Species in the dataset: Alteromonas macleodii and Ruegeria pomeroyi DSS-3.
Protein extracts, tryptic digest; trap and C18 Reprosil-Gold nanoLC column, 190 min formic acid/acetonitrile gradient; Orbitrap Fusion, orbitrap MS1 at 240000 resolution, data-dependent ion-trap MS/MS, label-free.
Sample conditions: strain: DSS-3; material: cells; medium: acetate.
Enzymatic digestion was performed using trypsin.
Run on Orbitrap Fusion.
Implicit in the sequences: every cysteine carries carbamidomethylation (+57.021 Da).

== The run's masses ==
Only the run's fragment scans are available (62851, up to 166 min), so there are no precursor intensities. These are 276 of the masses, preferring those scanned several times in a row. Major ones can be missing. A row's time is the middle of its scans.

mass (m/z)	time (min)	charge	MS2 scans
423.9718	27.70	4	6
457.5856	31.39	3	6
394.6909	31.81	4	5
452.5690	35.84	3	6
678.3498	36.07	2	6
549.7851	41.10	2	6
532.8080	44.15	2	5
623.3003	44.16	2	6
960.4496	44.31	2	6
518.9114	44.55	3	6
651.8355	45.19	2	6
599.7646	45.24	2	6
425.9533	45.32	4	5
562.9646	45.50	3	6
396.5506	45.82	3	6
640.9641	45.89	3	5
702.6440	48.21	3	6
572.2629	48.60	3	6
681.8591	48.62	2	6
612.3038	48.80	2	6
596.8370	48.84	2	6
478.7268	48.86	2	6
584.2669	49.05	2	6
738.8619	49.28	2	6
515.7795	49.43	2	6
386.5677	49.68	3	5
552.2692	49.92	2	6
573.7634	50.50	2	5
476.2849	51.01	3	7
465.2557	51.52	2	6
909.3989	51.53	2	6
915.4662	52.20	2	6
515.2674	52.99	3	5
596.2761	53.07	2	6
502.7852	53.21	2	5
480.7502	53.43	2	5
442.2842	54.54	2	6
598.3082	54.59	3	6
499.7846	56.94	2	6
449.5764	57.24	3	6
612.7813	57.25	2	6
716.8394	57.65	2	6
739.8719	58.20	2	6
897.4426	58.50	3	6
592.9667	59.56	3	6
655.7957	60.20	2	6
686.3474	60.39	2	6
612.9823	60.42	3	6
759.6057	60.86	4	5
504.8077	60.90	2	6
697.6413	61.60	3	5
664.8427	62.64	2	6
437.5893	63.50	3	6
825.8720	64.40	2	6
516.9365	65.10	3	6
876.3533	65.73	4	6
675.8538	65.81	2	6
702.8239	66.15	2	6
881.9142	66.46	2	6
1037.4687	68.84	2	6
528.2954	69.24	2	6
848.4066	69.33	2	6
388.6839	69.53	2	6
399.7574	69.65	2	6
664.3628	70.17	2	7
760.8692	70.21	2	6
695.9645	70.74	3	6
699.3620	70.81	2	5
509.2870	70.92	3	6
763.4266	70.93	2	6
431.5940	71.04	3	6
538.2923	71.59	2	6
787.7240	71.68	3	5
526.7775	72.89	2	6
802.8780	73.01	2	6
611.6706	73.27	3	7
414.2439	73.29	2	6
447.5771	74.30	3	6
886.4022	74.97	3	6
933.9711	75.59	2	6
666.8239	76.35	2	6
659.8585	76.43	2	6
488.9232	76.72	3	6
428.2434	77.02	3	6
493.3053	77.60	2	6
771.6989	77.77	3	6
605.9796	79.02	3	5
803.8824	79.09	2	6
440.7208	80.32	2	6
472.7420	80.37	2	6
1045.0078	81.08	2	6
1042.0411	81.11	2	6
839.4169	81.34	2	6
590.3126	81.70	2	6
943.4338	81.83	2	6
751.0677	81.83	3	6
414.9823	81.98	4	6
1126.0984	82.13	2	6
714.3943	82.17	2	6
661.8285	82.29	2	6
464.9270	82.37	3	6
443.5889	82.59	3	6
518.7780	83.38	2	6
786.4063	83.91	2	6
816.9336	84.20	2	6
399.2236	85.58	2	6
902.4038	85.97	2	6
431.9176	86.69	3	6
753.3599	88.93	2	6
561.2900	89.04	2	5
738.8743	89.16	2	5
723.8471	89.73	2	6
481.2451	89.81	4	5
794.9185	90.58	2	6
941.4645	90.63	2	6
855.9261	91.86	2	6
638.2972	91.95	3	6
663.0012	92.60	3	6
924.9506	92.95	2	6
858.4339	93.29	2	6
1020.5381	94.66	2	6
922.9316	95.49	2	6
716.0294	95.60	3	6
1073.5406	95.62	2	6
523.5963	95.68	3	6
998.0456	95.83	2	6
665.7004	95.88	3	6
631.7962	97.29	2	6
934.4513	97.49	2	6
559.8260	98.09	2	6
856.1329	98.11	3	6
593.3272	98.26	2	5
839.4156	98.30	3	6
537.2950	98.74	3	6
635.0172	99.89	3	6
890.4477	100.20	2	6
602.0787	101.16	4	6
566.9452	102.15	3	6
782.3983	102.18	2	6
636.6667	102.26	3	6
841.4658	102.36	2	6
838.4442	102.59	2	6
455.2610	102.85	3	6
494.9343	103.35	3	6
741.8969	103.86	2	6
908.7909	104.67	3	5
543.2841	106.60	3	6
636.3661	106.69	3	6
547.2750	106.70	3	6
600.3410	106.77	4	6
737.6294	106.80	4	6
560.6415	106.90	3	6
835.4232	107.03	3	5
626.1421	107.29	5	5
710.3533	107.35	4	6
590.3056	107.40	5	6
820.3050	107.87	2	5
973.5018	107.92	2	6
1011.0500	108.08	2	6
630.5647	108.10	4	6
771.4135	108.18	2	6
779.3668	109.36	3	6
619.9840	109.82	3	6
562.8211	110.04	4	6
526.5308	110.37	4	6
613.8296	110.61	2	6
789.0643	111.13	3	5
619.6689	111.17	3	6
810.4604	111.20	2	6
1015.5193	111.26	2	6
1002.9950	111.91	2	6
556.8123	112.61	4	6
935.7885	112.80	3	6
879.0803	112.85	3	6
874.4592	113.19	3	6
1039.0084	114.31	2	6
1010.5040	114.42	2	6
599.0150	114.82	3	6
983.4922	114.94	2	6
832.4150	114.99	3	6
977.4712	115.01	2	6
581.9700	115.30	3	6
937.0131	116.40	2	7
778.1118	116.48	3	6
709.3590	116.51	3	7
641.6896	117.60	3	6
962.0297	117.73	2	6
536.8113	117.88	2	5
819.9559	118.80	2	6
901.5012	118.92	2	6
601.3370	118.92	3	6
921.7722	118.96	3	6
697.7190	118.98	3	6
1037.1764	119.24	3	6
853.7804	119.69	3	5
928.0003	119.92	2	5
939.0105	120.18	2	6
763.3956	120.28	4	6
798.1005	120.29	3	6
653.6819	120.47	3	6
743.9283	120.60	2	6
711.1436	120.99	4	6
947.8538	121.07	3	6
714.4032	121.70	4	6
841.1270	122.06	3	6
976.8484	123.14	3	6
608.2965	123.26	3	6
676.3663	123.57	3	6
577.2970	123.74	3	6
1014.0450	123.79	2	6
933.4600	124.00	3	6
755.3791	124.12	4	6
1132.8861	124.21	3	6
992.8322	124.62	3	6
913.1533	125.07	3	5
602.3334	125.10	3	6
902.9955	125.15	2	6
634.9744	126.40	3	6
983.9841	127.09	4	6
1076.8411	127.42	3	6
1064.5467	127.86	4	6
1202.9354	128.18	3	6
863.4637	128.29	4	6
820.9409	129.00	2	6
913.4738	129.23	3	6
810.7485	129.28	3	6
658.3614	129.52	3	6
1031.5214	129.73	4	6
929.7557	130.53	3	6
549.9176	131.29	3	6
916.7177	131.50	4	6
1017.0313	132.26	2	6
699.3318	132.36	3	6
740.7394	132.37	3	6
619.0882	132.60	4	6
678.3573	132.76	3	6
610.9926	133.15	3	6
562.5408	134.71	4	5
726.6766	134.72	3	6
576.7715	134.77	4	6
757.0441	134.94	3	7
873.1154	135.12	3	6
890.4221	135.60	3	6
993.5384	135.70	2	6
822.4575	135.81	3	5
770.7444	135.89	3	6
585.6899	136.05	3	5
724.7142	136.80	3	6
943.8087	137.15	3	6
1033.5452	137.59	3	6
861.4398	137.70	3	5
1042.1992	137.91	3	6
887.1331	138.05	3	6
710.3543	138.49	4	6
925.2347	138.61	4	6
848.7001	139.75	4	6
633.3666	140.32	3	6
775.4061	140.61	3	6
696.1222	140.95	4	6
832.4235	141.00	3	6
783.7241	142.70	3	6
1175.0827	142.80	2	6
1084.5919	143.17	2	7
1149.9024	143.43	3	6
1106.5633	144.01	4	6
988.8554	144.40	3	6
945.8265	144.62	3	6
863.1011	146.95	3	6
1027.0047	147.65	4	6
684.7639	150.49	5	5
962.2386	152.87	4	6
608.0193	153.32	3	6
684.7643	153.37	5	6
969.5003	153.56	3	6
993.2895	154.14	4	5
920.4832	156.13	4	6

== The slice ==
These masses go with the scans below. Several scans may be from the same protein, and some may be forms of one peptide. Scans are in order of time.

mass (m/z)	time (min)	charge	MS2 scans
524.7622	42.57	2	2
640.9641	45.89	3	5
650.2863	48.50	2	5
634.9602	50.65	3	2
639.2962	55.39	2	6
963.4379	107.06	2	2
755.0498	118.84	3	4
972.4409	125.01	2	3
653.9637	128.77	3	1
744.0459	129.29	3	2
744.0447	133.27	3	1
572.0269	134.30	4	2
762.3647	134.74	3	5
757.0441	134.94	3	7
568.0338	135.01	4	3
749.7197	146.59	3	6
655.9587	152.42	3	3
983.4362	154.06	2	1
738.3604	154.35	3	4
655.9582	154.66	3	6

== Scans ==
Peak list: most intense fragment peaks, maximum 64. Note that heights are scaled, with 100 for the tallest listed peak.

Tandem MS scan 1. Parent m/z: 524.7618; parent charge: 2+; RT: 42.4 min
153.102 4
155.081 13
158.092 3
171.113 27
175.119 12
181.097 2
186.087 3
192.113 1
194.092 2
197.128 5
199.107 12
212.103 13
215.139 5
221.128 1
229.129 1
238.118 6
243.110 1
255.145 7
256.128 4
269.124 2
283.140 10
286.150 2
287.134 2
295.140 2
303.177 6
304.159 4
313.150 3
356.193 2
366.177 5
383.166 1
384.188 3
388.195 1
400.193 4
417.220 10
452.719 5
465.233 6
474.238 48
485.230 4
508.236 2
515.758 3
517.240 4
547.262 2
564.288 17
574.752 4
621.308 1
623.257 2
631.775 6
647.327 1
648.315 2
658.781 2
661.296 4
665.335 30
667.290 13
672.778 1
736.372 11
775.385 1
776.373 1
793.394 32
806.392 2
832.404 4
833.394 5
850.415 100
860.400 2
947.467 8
Peaks accounted for: y1 +R (175.12), y3 +GA (303.18), y4 +N (417.22), y5 +F (564.29), y6 +T (665.34), y7 +A (736.37), y8 +G (793.39), y9 +G (850.42), y10 +P (947.47), y10^2+ (474.24), b2 +TP (199.11), b3 +G (256.13), b4 +G (313.15), b5 +A (384.19), b6 +T (485.23), y1-NH3 (158.09), y2-NH3 (229.13), y3-NH3 (286.15), y4-NH3 (400.19), y5-NH3 (547.26), y6-H2O (647.33), y6-NH3 (648.32), y8-H2O (775.39), y8-NH3 (776.37), y8-H2O^2+ (388.20), y9-H2O (832.40), y9-NH3 (833.39), y10-H2O^2+ (465.23), b2-H2O (181.10), b3-H2O (238.12), b4-H2O (295.14), b5-H2O (366.18), a2 (171.11), a5 (356.19), precursor-H2O^2+ (515.76), int. PG (155.08), int. GGA (186.09), int. PGG (212.10), int. NGA (243.11), int. PGGA (283.14), int. GGAT (287.13)
Leading candidate: TPGGATFNGAR, probability 0.99

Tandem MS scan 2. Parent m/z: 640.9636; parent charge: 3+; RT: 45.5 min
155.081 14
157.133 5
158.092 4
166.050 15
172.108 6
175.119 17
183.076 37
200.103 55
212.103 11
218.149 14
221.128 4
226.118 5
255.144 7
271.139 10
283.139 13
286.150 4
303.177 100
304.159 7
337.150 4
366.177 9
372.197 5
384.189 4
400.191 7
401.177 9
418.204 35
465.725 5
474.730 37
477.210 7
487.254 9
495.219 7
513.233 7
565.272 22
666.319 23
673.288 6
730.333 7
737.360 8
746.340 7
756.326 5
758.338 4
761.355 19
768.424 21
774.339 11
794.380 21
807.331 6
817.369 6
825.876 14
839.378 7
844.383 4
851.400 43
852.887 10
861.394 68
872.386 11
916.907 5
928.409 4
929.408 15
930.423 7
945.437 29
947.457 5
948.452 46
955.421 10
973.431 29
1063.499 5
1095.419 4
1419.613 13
Peaks accounted for: y1 +R (175.12), y3 +GA (303.18), y4 +N(+0.98) (418.20), y5 +F (565.27), y5^2+ (283.14), y6 +T (666.32), y7 +A (737.36), y8 +G (794.38), y9 +G (851.40), y10 +P (948.45), y10^2+ (474.73), y15^2+ (761.36), y16^2+ +E (825.88), y17^2+ +A (861.39), b2 +AQ (200.10), b3 +A (271.14), b7 (758.34), b8 +N (872.39), b9 +T (973.43), y1-NH3 (158.09), y3-NH3 (286.15), y4-H2O (400.19), y4-NH3 (401.18), y10-H2O^2+ (465.73), y16-NH3^2+ (817.37), y17-NH3^2+ (852.89), y18-NH3^2+ (916.91), b2-NH3 (183.08), b9-H2O (955.42), a2 (172.11), a9 (945.44), int. PG (155.08), int. PGG (212.10), int. PGGAT (384.19)
Leading candidate: AQAESRDNTPGGATFN(+0.98)GAR, probability 0.99

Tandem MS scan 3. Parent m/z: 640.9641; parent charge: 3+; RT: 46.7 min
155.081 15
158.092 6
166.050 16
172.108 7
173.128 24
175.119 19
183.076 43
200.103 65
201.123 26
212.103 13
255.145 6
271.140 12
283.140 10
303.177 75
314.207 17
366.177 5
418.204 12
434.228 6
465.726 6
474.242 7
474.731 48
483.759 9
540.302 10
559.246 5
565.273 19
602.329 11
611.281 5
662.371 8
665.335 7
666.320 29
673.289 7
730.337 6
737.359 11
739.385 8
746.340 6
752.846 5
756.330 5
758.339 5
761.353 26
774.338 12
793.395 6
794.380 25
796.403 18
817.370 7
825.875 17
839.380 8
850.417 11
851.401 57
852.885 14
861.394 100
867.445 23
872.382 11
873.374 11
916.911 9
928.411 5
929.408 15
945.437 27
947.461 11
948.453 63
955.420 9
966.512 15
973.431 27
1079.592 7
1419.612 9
Same precursor as scan 2. Recurring here: scan 2's y7, y8, y9, y10, y10^2+, y15^2+, y16^2+ and y17^2+.
Peaks accounted for: y1 +R (175.12), y3 +GA (303.18), y4 +N(+0.98) (418.20), y5 +F (565.27), y5^2+ (283.14), y6 +T (666.32), y7 +A (737.36), y8 +G (794.38), y9 +G (851.40), y10 +P (948.45), y10^2+ (474.73), y15^2+ (761.35), y16^2+ +E (825.88), y17^2+ +A (861.39), b2 +AQ (200.10), b3 +A (271.14), b7 (758.34), b8 +N (872.38), b9 +T (973.43), y1-NH3 (158.09), y10-H2O^2+ (465.73), y15-NH3^2+ (752.85), y16-NH3^2+ (817.37), y17-NH3^2+ (852.89), y18-NH3^2+ (916.91), b2-NH3 (183.08), b9-H2O (955.42), a2 (172.11), a9 (945.44), int. PG (155.08), int. PGG (212.10)
Leading candidate: AQAESRDNTPGGATFN(+0.98)GAR, probability 0.99

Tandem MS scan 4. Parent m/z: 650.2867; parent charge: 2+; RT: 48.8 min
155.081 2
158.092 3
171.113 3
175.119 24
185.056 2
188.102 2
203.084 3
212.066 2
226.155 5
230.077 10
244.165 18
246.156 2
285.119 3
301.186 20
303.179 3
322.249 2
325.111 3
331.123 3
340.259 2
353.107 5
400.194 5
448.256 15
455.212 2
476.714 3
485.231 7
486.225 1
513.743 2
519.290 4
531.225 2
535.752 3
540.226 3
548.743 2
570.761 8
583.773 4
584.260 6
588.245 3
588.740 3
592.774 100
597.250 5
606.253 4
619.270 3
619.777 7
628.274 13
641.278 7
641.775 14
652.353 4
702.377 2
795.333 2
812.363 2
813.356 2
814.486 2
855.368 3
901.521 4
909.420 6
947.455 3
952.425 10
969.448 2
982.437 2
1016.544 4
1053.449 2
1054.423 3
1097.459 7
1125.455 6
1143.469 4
Peaks accounted for: nothing assigned
Leading candidate: unassigned

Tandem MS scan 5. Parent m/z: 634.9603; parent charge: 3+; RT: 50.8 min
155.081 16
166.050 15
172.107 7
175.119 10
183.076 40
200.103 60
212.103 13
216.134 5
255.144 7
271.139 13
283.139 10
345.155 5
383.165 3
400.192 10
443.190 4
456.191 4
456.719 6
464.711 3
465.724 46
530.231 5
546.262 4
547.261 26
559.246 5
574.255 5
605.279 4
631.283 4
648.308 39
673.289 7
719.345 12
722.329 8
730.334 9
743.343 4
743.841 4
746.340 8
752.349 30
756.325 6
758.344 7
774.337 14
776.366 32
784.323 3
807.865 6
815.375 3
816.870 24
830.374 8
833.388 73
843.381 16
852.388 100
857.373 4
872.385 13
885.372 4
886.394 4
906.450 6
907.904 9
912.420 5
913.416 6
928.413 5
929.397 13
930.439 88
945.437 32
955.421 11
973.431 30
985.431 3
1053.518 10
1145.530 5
Relative to scan 2, the neutral mass is about 18.01 Da lighter. Shared peaks include that scan's b2, b3, b7, b8, b9 and y1. Moved by the same mass: that scan's y4 to 400.19, y5 to 547.26, y6 to 648.31, y7 to 719.35, y8 to 776.37.
Peaks accounted for: y1 +R (175.12), y4 +N(-17.03)GA (400.19), y5 +F (547.26), y6 +T (648.31), y7 +A (719.35), y8 +G (776.37), y9 +G (833.39), y10 +P (930.44), y10^2+ (465.72), y12 +NT (1145.53), y16^2+ (816.87), y17^2+ +A (852.39), b2 +AQ (200.10), b3 +A (271.14), b7 (758.34), b8 +N (872.39), b9 +T (973.43), b15^2+ (752.35), y4-NH3 (383.17), y5-NH3 (530.23), y6-NH3 (631.28), y9-H2O (815.38), y10-NH3 (913.42), y10-H2O^2+ (456.72), y16-H2O^2+ (807.87), y17-H2O^2+ (843.38), y18-NH3^2+ (907.90), b2-NH3 (183.08), b9-H2O (955.42), b15-H2O^2+ (743.34), a2 (172.11), a9 (945.44), int. PG (155.08), int. PGG (212.10), int. PGGA (283.14), b15-H2O^2+ isotope (743.84)
Leading candidate: AQAESRDNTPGGATFN(-17.03)GAR, probability 0.70

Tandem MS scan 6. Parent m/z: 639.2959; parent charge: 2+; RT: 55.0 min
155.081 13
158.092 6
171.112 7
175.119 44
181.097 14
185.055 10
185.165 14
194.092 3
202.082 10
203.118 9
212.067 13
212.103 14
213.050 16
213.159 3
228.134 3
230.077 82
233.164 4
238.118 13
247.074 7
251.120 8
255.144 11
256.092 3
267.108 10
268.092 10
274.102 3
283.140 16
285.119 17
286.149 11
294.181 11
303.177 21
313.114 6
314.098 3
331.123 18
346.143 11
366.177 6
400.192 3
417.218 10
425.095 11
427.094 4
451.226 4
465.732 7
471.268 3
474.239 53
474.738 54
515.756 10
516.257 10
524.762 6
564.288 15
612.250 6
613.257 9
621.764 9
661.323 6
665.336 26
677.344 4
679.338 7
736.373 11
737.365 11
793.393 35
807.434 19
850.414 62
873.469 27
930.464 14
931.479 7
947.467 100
Against scan 1, this peptide measures about 229.07 Da heavier. The peaks in common include scan 1's y4, y5, y6, y7, y8, y9, y10 and y10^2+. Shifted by that mass: scan 1's b5 to 613.26 (b7 here).
Peaks accounted for: y1 +R (175.12), y3 +GA (303.18), y4 +N (417.22), y5 +F (564.29), y6 +T (665.34), y7 +A (736.37), y8 +G (793.39), y9 +G (850.41), y10 +P (947.47), y10^2+ (474.24), y11^2+ +T (524.76), b2 +DN (230.08), b3 +T (331.12), b7 (613.26), y1-NH3 (158.09), y3-NH3 (286.15), y4-NH3 (400.19), y11-H2O^2+ (515.76), b2-H2O (212.07), b2-NH3 (213.05), b3-H2O (313.11), b3-NH3 (314.10), a2 (202.08), int. PG (155.08), int. PGG (212.10), int. PGGA (283.14), y10^2+ isotope (474.74), y11-H2O^2+ isotope (516.26)
Leading candidate: DNTPGGATFNGAR, probability 0.99

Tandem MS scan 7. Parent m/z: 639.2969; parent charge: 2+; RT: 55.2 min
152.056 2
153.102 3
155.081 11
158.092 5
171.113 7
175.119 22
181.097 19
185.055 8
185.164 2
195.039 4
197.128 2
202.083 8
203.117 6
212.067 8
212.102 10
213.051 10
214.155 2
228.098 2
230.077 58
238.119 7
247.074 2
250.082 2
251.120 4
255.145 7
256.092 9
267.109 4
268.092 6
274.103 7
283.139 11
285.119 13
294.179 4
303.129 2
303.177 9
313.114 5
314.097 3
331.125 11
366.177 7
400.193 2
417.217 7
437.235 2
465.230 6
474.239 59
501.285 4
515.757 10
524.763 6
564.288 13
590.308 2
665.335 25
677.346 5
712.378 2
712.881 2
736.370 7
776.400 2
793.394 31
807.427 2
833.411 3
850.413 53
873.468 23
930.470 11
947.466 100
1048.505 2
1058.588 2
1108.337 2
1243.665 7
Same precursor as scan 6 and at about the same time. Recurring here: that scan's y5, y6, y7, y8, y9, y10, y10^2+ and y11^2+.
Peaks accounted for: y1 +R (175.12), y3 +GA (303.18), y4 +N (417.22), y5 +F (564.29), y6 +T (665.34), y7 +A (736.37), y8 +G (793.39), y9 +G (850.41), y10 +P (947.47), y10^2+ (474.24), y11 +T (1048.51), y11^2+ (524.76), b2 +DN (230.08), b3 +T (331.13), y1-NH3 (158.09), y4-NH3 (400.19), y10-H2O^2+ (465.23), y11-H2O^2+ (515.76), b2-H2O (212.07), b2-NH3 (213.05), b3-H2O (313.11), b3-NH3 (314.10), a2 (202.08), a3 (303.13), int. PG (155.08), int. PGG (212.10), int. PGGA (283.14)
Leading candidate: DNTPGGATFNGAR, probability 0.99

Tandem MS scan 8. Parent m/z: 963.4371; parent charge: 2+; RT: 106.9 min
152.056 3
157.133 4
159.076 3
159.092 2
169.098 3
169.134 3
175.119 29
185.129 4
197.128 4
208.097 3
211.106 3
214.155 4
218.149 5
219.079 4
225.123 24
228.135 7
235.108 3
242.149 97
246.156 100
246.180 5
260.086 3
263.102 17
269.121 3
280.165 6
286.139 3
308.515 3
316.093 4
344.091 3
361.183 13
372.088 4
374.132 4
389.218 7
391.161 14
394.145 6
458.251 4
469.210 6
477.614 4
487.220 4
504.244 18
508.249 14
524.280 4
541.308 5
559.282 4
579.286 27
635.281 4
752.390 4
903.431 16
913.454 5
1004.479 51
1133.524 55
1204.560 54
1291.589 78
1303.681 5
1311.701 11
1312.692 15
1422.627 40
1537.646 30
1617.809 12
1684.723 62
Peaks accounted for: y1 +R (175.12), y2 +A (246.16), y3 +D (361.18), y4 +F (508.25), y5 +A (579.29), y9 (903.43), y10 +T (1004.48), y11 +E (1133.52), y12 +A (1204.56), y13 +S (1291.59), y14 +M (1422.63), y15 +D (1537.65), y16 +F (1684.72), b2 +LQ (242.15), b3 +F (389.22), b4 +D (504.24), b5 +M (635.28), b2-NH3 (225.12), b4-NH3 (487.22), a2 (214.16), int. SA (159.08), int. MS (219.08), int. AGV (228.14), int. FD-CO (235.11), int. FD (263.10), int. QFD (391.16), int. FDM (394.15)
Leading candidate: LQFDMSAETD(-18.01)AGVAFDAR, probability 0.85

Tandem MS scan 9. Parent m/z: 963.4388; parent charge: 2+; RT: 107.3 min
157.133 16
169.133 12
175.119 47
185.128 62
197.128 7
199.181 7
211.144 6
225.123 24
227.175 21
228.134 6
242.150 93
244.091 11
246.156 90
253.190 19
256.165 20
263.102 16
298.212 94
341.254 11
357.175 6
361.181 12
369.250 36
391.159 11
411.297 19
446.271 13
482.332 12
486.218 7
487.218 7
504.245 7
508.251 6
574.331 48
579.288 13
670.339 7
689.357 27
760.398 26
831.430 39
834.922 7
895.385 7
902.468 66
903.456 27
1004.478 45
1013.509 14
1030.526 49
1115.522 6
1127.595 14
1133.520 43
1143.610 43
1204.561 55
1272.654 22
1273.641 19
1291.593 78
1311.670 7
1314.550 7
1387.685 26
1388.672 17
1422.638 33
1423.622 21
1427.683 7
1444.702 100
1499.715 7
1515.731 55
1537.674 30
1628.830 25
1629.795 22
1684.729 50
The same precursor as scan 8 and at about the same time. The peaks in common include that scan's y4, y5, y10, y11, y12, y13, y14 and y16.
Peaks accounted for: y1 +R (175.12), y2 +A (246.16), y3 +D (361.18), y4 +F (508.25), y5 +A (579.29), y10 (1004.48), y11 +E (1133.52), y12 +A (1204.56), y13 +S (1291.59), y14 +M (1422.64), y16 +FD (1684.73), b2 +LQ (242.15), b4 +FD (504.25), b2-NH3 (225.12), b4-NH3 (487.22), int. AGV (228.13), int. QFD (391.16)
Leading candidate: LQFDMSAETD(-18.01)AGVAFDAR, probability 0.65; alternatively LQFDMSAET(-18.01)DAGVAFDAR, probability 0.20
The doubt is over which residue is modified.

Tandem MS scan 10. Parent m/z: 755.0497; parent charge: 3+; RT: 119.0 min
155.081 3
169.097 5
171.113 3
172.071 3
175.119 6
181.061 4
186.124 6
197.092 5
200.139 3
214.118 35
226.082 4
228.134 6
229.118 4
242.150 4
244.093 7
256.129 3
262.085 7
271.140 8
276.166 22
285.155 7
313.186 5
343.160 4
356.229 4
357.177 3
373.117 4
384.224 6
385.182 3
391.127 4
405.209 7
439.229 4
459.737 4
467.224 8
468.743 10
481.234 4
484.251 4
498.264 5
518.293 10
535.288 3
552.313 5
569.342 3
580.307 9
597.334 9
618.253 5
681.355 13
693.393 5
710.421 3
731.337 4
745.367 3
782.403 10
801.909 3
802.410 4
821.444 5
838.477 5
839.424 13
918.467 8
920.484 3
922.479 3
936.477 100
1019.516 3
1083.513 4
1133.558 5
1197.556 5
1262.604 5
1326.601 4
Peaks accounted for: y1 +R (175.12), y2 +T (276.17), y3 +E (405.21), y4 +L (518.29), y5 +Y (681.36), y6 +T (782.40), y7 +G (839.42), y8 +P (936.48), y8^2+ (468.74), y9 +M(+15.99) (1083.51), y10 +N (1197.56), y11 +E (1326.60), b2 +VN (214.12), b3 +V (313.19), b5 +GN (484.25), b6 +I (597.33), b7 +I (710.42), b9 +GA (838.48), y8-H2O (918.47), y8-H2O^2+ (459.74), y9-CH4SO (1019.52), y10-CH4SO (1133.56), y11-CH4SO (1262.60), b2-NH3 (197.09), b5-NH3 (467.22), b6-NH3 (580.31), b7-NH3 (693.39), b9-NH3 (821.44), a2 (186.12), a6 (569.34), int. PG (155.08), int. IG (171.11), int. GN (172.07), int. NI-CO (200.14), int. EN-H2O (226.08), int. NI (228.13), int. VE (229.12), int. IGA (242.15), int. EN (244.09), int. PGT (256.13), int. NM(+15.99) (262.09), int. NVG (271.14), int. GNI (285.16), int. VEN (343.16), int. GAVE (357.18), int. ENM(+15.99)-H2O (373.12), int. VGNI (384.22), int. NVGN (385.18), int. ENM(+15.99) (391.13)
Leading candidate: VNVGNIIGAVENM(+15.99)PGTYLETR, probability 0.99

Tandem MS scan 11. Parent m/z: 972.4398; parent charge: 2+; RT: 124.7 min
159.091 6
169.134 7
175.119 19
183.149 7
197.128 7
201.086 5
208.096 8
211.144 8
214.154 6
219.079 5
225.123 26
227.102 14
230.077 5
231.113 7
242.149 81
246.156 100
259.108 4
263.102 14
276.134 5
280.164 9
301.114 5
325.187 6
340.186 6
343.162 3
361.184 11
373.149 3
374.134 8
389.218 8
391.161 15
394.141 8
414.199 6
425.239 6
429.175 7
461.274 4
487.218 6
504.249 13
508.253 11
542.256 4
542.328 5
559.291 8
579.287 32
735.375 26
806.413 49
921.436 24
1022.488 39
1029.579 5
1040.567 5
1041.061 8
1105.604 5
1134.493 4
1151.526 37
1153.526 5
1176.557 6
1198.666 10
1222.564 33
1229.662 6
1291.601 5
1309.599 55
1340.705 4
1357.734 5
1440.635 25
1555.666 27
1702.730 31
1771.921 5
Relative to scan 8, this peptide measures about 18.01 Da heavier. Recurring here: scan 8's b2, b3, b4, y1, y2, y3, y4 and y5. Shifted by that mass: scan 8's y9 to 921.44, y10 to 1022.49, y11 to 1151.53, y12 to 1222.56, y13 to 1309.60.
Peaks accounted for: y1 +R (175.12), y2 +A (246.16), y3 +D (361.18), y4 +F (508.25), y5 +A (579.29), y7 +GV (735.38), y8 +A (806.41), y9 +D (921.44), y10 +T (1022.49), y11 +E (1151.53), y12 +A (1222.56), y13 +S (1309.60), y14 +M (1440.64), y15 +D (1555.67), y16 +F (1702.73), b2 +LQ (242.15), b3 +F (389.22), b4 +D (504.25), y11-NH3 (1134.49), y13-H2O (1291.60), b2-NH3 (225.12), b4-NH3 (487.22), a2 (214.15), int. AE (201.09), int. MS (219.08), int. FD (263.10), int. QF (276.13), int. DAGV (343.16), int. QFD (391.16), int. FDM (394.14)
Leading candidate: LQFDMSAETDAGVAFDAR, probability 0.99

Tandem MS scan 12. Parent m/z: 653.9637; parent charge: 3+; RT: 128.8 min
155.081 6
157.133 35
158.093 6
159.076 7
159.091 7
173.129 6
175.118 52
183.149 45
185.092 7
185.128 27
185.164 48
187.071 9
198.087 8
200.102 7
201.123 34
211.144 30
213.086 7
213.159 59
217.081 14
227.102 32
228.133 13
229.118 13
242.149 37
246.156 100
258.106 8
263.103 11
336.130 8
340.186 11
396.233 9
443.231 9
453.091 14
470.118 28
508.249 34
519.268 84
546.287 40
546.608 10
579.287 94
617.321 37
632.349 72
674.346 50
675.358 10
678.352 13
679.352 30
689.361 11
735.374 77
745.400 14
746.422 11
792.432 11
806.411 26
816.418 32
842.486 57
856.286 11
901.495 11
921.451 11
Relative to scan 11, the neutral mass is about 16.00 Da heavier. Shared peaks include that scan's b2, y1, y2, y4, y5, y7 and y8.
Peaks accounted for: y1 +R (175.12), y2 +A (246.16), y4 +FD (508.25), y5 +A (579.29), y6 +V (678.35), y7 +G (735.37), y8 +A (806.41), b2 +LQ (242.15), y1-NH3 (158.09), int. AGV (228.13)
Leading candidate: LQFDM(+15.99)SAETDAGVAFDAR, probability 0.99
Another precursor seems to contribute: IVVPLYSELMAAGAGDNIK (3+), giving b2 (213.16), y5 (546.29), y6 (617.32), y7 (674.35), y9 (816.42), b8 (901.50)

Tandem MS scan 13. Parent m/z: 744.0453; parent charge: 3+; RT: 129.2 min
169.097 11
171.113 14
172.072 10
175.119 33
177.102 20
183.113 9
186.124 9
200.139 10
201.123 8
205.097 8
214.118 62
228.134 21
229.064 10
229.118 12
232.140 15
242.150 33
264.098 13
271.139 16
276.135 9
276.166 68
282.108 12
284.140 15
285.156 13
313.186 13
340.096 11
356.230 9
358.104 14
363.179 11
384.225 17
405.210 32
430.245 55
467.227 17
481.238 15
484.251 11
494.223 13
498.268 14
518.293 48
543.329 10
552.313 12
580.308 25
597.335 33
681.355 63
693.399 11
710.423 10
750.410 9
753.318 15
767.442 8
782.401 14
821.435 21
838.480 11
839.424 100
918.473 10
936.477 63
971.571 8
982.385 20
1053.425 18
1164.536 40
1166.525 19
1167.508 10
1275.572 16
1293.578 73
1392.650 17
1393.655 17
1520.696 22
Relative to scan 10, the neutral mass is about 33.01 Da lighter. Recurring here: scan 10's y1, y2, y3, y4, y5, y6, y7 and y8. Shifted by that mass: that scan's y10 to 1164.54, y11 to 1293.58.
Peaks accounted for: y1 +R (175.12), y2 +T (276.17), y3 +E (405.21), y4 +L (518.29), y5 +Y (681.36), y6 +T (782.40), y7 +G (839.42), y8 +P (936.48), y10 +N(-17.03)M (1164.54), y11 +E (1293.58), y12 +V (1392.65), y14 +GA (1520.70), b2 +VN (214.12), b3 +V (313.19), b5 +GN (484.25), b6 +I (597.34), b7 +I (710.42), b8 +G (767.44), b9 +A (838.48), y8-H2O (918.47), y11-H2O (1275.57), b5-NH3 (467.23), b6-NH3 (580.31), b7-NH3 (693.40), b8-NH3 (750.41), a2 (186.12), int. IG (171.11), int. GN (172.07), int. NI-CO (200.14), int. VE-CO (201.12), int. NI (228.13), int. N(-17.03)M (229.06), int. VE (229.12), int. IGA (242.15), int. NVG (271.14), int. GNI (285.16), int. EN(-17.03)M-H2O (340.10), int. EN(-17.03)M (358.10), int. VGNI (384.23), y12 isotope (1393.66)
Leading candidate: VNVGNIIGAVEN(-17.03)MPGTYLETR, probability 0.75

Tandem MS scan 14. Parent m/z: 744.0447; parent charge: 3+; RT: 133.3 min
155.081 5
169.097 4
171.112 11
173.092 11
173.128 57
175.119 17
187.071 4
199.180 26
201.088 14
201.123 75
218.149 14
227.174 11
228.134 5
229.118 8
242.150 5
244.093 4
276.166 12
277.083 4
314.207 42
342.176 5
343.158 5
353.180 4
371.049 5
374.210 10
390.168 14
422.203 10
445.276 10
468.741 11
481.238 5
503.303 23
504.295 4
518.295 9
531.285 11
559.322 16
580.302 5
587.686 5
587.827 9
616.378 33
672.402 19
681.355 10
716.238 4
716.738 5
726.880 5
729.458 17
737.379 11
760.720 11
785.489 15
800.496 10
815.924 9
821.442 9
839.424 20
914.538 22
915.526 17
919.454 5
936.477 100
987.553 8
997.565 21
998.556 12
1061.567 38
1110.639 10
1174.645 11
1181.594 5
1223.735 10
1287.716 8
Peaks accounted for: y1 +R (175.12), y2 +T (276.17), y4 +LE (518.30), y5 +Y (681.36), y7 +GT (839.42), y8 +P (936.48), y8^2+ (468.74), b4 (353.18), b6 +NI (580.30), b9 +IGA (821.44), y8-NH3 (919.45), a2 (169.10), int. GAV (228.13), int. IGA (242.15), int. VEN (343.16)
Leading candidate: VN(-17.03)VGNIIGAVENMPGTYLETR, probability 0.30; alternatively VNVGN(-17.03)IIGAVENMPGTYLETR, probability 0.05
The doubt is over which residue is modified.

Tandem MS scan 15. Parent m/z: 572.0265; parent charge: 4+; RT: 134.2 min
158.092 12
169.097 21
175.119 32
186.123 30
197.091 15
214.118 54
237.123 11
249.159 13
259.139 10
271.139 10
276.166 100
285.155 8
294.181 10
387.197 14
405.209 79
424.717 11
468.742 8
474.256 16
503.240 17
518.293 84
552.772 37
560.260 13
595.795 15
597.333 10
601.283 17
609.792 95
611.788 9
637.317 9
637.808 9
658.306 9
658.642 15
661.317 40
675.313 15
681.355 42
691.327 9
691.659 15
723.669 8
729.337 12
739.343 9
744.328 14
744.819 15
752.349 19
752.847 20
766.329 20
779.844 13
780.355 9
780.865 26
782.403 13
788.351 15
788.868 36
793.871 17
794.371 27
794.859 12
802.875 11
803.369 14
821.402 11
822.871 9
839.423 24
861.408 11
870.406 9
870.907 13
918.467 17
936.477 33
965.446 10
Relative to scan 10, the neutral mass is about 21.95 Da heavier. Shared peaks include scan 10's y2, y3, y4, y5, y6, y7, y8 and y8^2+.
Peaks accounted for: y1 +R (175.12), y2 +T (276.17), y3 +E (405.21), y4 +L (518.29), y5 +Y (681.36), y6 +T (782.40), y7 +G (839.42), y8 +P (936.48), y8^2+ (468.74), b2 +VN (214.12), b6 (597.33), y1-NH3 (158.09), y2-NH3 (259.14), y3-H2O (387.20), y8-H2O (918.47), b2-NH3 (197.09), a2 (186.12), int. NVG (271.14), int. GNI (285.16), int. PGTYLE (661.32)
Leading candidate: VNVGNIIGAVENMPGTYLETR with a calcium ion in place of two protons (+37.947 Da) (unlocalised), probability 0.90

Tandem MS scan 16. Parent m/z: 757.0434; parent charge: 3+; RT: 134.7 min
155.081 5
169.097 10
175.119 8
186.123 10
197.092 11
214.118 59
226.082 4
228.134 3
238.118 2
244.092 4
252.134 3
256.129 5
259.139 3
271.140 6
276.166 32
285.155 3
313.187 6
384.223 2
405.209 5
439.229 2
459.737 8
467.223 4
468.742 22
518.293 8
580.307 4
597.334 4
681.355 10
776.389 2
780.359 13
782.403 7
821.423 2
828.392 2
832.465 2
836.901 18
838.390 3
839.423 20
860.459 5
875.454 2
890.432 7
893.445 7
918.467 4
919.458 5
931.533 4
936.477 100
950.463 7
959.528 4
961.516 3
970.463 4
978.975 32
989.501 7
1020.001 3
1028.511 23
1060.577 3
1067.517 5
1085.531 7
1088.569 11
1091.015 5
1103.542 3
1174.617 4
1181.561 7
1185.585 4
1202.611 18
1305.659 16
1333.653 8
Peaks accounted for: nothing assigned
Leading candidate: no confident match

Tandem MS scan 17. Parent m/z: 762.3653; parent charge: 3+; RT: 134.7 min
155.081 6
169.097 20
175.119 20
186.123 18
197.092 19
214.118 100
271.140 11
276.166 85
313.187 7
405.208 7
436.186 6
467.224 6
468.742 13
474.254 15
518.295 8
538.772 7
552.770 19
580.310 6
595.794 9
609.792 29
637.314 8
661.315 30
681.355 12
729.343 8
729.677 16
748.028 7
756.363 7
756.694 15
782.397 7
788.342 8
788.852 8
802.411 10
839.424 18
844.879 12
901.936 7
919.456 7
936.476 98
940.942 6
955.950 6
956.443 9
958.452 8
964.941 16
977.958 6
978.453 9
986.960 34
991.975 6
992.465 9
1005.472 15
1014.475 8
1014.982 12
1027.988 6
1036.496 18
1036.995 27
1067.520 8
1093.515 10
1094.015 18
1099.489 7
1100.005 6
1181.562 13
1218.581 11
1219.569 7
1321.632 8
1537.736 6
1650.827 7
The same neutral mass as scan 15, in a different charge state. Shared peaks include scan 15's y2, y3, y4, y5, y6, y7, y8 and y8^2+.
Peaks accounted for: y1 +R (175.12), y2 +T (276.17), y3 +E (405.21), y4 +L (518.30), y5 +Y (681.36), y6 +T (782.40), y7 +G (839.42), y8 +P (936.48), y8^2+ (468.74), y9 +M (1067.52), y10 +N (1181.56), y14^2+ (788.34), y15^2+ +I (844.88), y17^2+ +NI (958.45), y18^2+ +G (986.96), y19^2+ +V (1036.50), y20^2+ +N (1093.52), y20^3+ (729.34), b2 +VN (214.12), b3 +V (313.19), b12 (1218.58), y8-NH3 (919.46), y18-H2O^2+ (977.96), y18-NH3^2+ (978.45), y19-NH3^2+ (1027.99), b2-NH3 (197.09), b5-NH3 (467.22), b6-NH3 (580.31), a2 (186.12), precursor-H2O^3+ (756.36), precursor-NH3^3+ (756.69), int. PG (155.08), int. NVG (271.14), int. PGTYLE (661.32), y20^3+ isotope (729.68), y19^2+ isotope (1037.00), y20^2+ isotope (1094.02)
Leading candidate: VNVGNIIGAVENMPGTYLETR with a calcium ion in place of two protons (+37.947 Da); the site is not settled, probability 0.90

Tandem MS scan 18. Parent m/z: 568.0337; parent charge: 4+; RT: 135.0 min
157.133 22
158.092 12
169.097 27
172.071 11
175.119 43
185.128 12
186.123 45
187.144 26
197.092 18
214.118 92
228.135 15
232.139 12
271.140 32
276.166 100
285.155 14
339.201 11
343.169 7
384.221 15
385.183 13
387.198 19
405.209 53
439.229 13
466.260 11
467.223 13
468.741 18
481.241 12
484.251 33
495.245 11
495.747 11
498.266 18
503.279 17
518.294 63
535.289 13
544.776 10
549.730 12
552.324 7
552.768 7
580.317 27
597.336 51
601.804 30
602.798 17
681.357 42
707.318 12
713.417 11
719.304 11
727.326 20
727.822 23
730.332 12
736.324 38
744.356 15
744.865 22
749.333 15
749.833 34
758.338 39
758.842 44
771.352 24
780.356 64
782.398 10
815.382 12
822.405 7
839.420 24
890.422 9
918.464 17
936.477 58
Compared with scan 10, this peptide measures about 5.98 Da heavier. Shared peaks include that scan's y2, y3, y4, y5, y6, y7, y8 and y8^2+.
Peaks accounted for: y1 +R (175.12), y2 +T (276.17), y3 +E (405.21), y4 +L (518.29), y5 +Y (681.36), y6 +T (782.40), y7 +G (839.42), y8 +P (936.48), y8^2+ (468.74), y14^2+ (780.36), b2 +VN (214.12), b5 +VGN (484.25), b6 +I (597.34), y1-NH3 (158.09), y3-H2O (387.20), y7-NH3 (822.41), y8-H2O (918.46), y12-H2O^2+ (707.32), y14-H2O^2+ (771.35), b2-NH3 (197.09), b5-NH3 (467.22), a2 (186.12), int. GN (172.07), int. NI (228.14), int. NVG (271.14), int. GNI (285.16), int. VGNI (384.22), int. NVGN (385.18)
Leading candidate: VNVGNIIGAVENMPGTYLETR and a sodium ion in place of a proton (+21.982 Da), position not fixed by the fragments, probability 0.90

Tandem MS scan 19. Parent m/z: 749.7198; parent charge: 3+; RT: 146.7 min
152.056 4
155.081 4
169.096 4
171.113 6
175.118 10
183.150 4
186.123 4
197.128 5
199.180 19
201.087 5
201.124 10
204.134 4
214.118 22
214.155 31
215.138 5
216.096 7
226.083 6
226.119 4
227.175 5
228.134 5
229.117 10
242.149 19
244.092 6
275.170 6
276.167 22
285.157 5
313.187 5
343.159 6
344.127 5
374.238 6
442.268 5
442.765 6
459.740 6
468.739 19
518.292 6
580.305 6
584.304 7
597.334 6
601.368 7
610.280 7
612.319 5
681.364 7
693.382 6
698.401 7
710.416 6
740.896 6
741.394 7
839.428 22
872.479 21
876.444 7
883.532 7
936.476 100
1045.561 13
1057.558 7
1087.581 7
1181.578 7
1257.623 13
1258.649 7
Against scan 10, the neutral mass is about 15.99 Da lighter. Recurring here: that scan's b7, y1, y2, y4, y5, y7, y8 and y8^2+.
Peaks accounted for: y1 +R (175.12), y2 +T (276.17), y4 +LE (518.29), y5 +Y (681.36), y7 +GT (839.43), y8 +P (936.48), y8^2+ (468.74), b2 +VN (214.12), b3 +V (313.19), b6 +GNI (597.33), b7 +I (710.42), y8-H2O^2+ (459.74), b6-NH3 (580.31), a2 (186.12), int. PG (155.08), int. IG (171.11), int. II-CO (199.18), int. VE-CO (201.12), int. EN-CO (216.10), int. EN-H2O (226.08), int. II (227.18), int. NI (228.13), int. VE (229.12), int. IGA (242.15), int. EN (244.09), int. GNI (285.16), int. VEN (343.16)
Leading candidate: VNVGNIIGAVENMPGTYLETR, probability 0.99

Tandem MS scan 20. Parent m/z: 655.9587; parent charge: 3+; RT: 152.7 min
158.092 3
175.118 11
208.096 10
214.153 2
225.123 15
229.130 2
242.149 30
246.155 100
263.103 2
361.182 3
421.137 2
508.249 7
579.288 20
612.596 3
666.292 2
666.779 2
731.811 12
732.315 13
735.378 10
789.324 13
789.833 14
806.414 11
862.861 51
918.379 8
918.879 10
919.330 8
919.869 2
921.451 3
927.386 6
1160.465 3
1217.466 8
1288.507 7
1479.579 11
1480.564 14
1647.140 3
Relative to scan 11, this peptide measures about 21.99 Da heavier. Shared peaks include that scan's b2, y1, y2, y3, y4, y5, y7 and y8.
Peaks accounted for: y1 +R (175.12), y2 +A (246.16), y3 +D (361.18), y4 +F (508.25), y5 +A (579.29), y7 +GV (735.38), y8 +A (806.41), y13^2+ (666.29), y14^2+ +M (731.81), y15^2+ +D (789.32), y16^2+ +F (862.86), b2 +LQ (242.15), b12 (1288.51), y1-NH3 (158.09), y2-NH3 (229.13), y17-NH3^2+ (918.38), b2-NH3 (225.12), a2 (214.15), int. FD (263.10), y14^2+ isotope (732.32), y17-NH3^2+ isotope (918.88)
Leading candidate: LQFDMSAETDAGVAFDAR, carrying a sodium ion in place of a proton (+21.982 Da) at an undetermined site, probability 0.90

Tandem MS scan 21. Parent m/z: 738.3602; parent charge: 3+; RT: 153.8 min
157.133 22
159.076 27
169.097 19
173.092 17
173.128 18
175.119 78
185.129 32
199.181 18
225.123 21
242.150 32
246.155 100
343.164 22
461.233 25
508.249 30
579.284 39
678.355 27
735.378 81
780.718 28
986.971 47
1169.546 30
Compared with scan 11, this peptide measures about 269.19 Da heavier. The peaks in common include scan 11's y1, y2, y4, y5 and y7.
Peaks accounted for: y1 +R (175.12), y2 +A (246.16), y4 +FD (508.25), y5 +A (579.28), y6 +V (678.36), y7 +G (735.38), y9^2+ +DA (461.23), int. SA (159.08), int. LQ (242.15)
Leading candidate: LRLQFDMSAETDAGVAFDAR, probability 0.90

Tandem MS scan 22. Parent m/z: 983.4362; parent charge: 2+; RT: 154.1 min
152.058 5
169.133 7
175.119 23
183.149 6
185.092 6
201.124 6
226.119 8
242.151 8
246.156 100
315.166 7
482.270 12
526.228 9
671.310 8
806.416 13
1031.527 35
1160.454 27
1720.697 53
Peaks accounted for: y1 +R (175.12), y2 +A (246.16), y8 (806.42), b2 +LQ (242.15), b4 +FD(+21.98) (526.23), b10 (1160.45)
Leading candidate: LQFDMSAETDAGVAFDAR with a sodium ion in place of a proton (+21.982 Da); the site is not settled, probability 0.40

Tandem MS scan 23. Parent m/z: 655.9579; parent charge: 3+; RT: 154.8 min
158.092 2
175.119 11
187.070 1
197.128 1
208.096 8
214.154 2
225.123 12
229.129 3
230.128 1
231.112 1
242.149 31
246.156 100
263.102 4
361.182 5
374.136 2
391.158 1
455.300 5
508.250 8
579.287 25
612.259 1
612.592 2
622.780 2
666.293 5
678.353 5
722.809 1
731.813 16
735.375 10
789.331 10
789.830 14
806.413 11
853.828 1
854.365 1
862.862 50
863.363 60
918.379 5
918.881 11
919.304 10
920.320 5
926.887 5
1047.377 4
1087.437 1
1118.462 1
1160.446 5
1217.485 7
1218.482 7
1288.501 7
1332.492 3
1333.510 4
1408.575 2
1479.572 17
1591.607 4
The same precursor as scan 20, but 2 min later. The peaks in common include that scan's y4, y5, y7, y8, y13^2+, y14^2+, y15^2+ and y16^2+.
Peaks accounted for: y1 +R (175.12), y2 +A (246.16), y3 +D (361.18), y4 +F (508.25), y5 +A (579.29), y6 +V (678.35), y7 +G (735.38), y8 +A (806.41), y12^2+ (622.78), y13^2+ +S (666.29), y14^2+ +M (731.81), y15^2+ +D (789.33), y16^2+ +F (862.86), y17^2+ +Q (926.89), b2 +LQ (242.15), b10 (1160.45), b12 +AG (1288.50), y1-NH3 (158.09), y2-NH3 (229.13), y14-H2O^2+ (722.81), y17-NH3^2+ (918.38), b2-NH3 (225.12), a2 (214.15), int. DA (187.07), int. FD (263.10), int. QFD (391.16), y15^2+ isotope (789.83), y16^2+ isotope (863.36), y17-NH3^2+ isotope (918.88)
Leading candidate: LQFDMSAETDAGVAFDAR with a sodium ion in place of a proton (+21.982 Da); the site is not settled, probability 0.90

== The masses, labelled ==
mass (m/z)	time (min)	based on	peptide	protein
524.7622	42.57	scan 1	TPGGATFNGAR	Outer membrane porin (Q5LMY2)
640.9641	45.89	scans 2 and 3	AQAESRDNTPGGATFN(+0.98)GAR	Outer membrane porin (Q5LMY2)
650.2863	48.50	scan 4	unknown	-
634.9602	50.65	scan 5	AQAESRDNTPGGATFN(-17.03)GAR (uncertain)	Outer membrane porin (Q5LMY2), if the peptide is right
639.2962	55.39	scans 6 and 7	DNTPGGATFNGAR	Outer membrane porin (Q5LMY2)
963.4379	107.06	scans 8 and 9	LQFDMSAETD(-18.01)AGVAFDAR	Outer membrane porin (Q5LMY2)
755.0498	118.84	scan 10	VNVGNIIGAVENM(+15.99)PGTYLETR	Outer membrane porin (Q5LMY2)
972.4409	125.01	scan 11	LQFDMSAETDAGVAFDAR	Outer membrane porin (Q5LMY2)
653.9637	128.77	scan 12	LQFDM(+15.99)SAETDAGVAFDAR	Outer membrane porin (Q5LMY2)
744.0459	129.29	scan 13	VNVGNIIGAVEN(-17.03)MPGTYLETR (uncertain)	Outer membrane porin (Q5LMY2), if the peptide is right
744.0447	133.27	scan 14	VN(-17.03)VGNIIGAVENMPGTYLETR (only a guess)	Outer membrane porin (Q5LMY2), if the peptide is right
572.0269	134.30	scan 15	VNVGNIIGAVENMPGTYLETR + a calcium ion in place of two protons (+37.947 Da) (site open)	Outer membrane porin (Q5LMY2)
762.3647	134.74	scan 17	VNVGNIIGAVENMPGTYLETR + a calcium ion in place of two protons (+37.947 Da) (site open)	Outer membrane porin (Q5LMY2)
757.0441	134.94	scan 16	unknown	-
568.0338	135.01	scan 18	VNVGNIIGAVENMPGTYLETR and a sodium ion in place of a proton (+21.982 Da), position not fixed by the fragments	Outer membrane porin (Q5LMY2)
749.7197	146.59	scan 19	VNVGNIIGAVENMPGTYLETR	Outer membrane porin (Q5LMY2)
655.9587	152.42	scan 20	LQFDMSAETDAGVAFDAR, carrying a sodium ion in place of a proton (+21.982 Da) at an undetermined site	Outer membrane porin (Q5LMY2)
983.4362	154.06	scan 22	LQFDMSAETDAGVAFDAR with a sodium ion in place of a proton (+21.982 Da); the site is not settled (only a guess)	Outer membrane porin (Q5LMY2), if the peptide is right
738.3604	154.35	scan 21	LRLQFDMSAETDAGVAFDAR	Outer membrane porin (Q5LMY2)
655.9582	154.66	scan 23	LQFDMSAETDAGVAFDAR with a sodium ion in place of a proton (+21.982 Da) (unlocalised)	Outer membrane porin (Q5LMY2)

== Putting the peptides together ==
- Scans 1, 2, 3, 6, 7, 8, 9, 10, 11, 12, 15, 17, 18, 19, 20, 21 and 23: 6 peptides of Outer membrane porin (SPO3430, Q5LMY2). These scans cover residues 61-80, 83-101 and 111-131 of its 337 residues. Scans 5, 13, 14 and 22 may belong here too.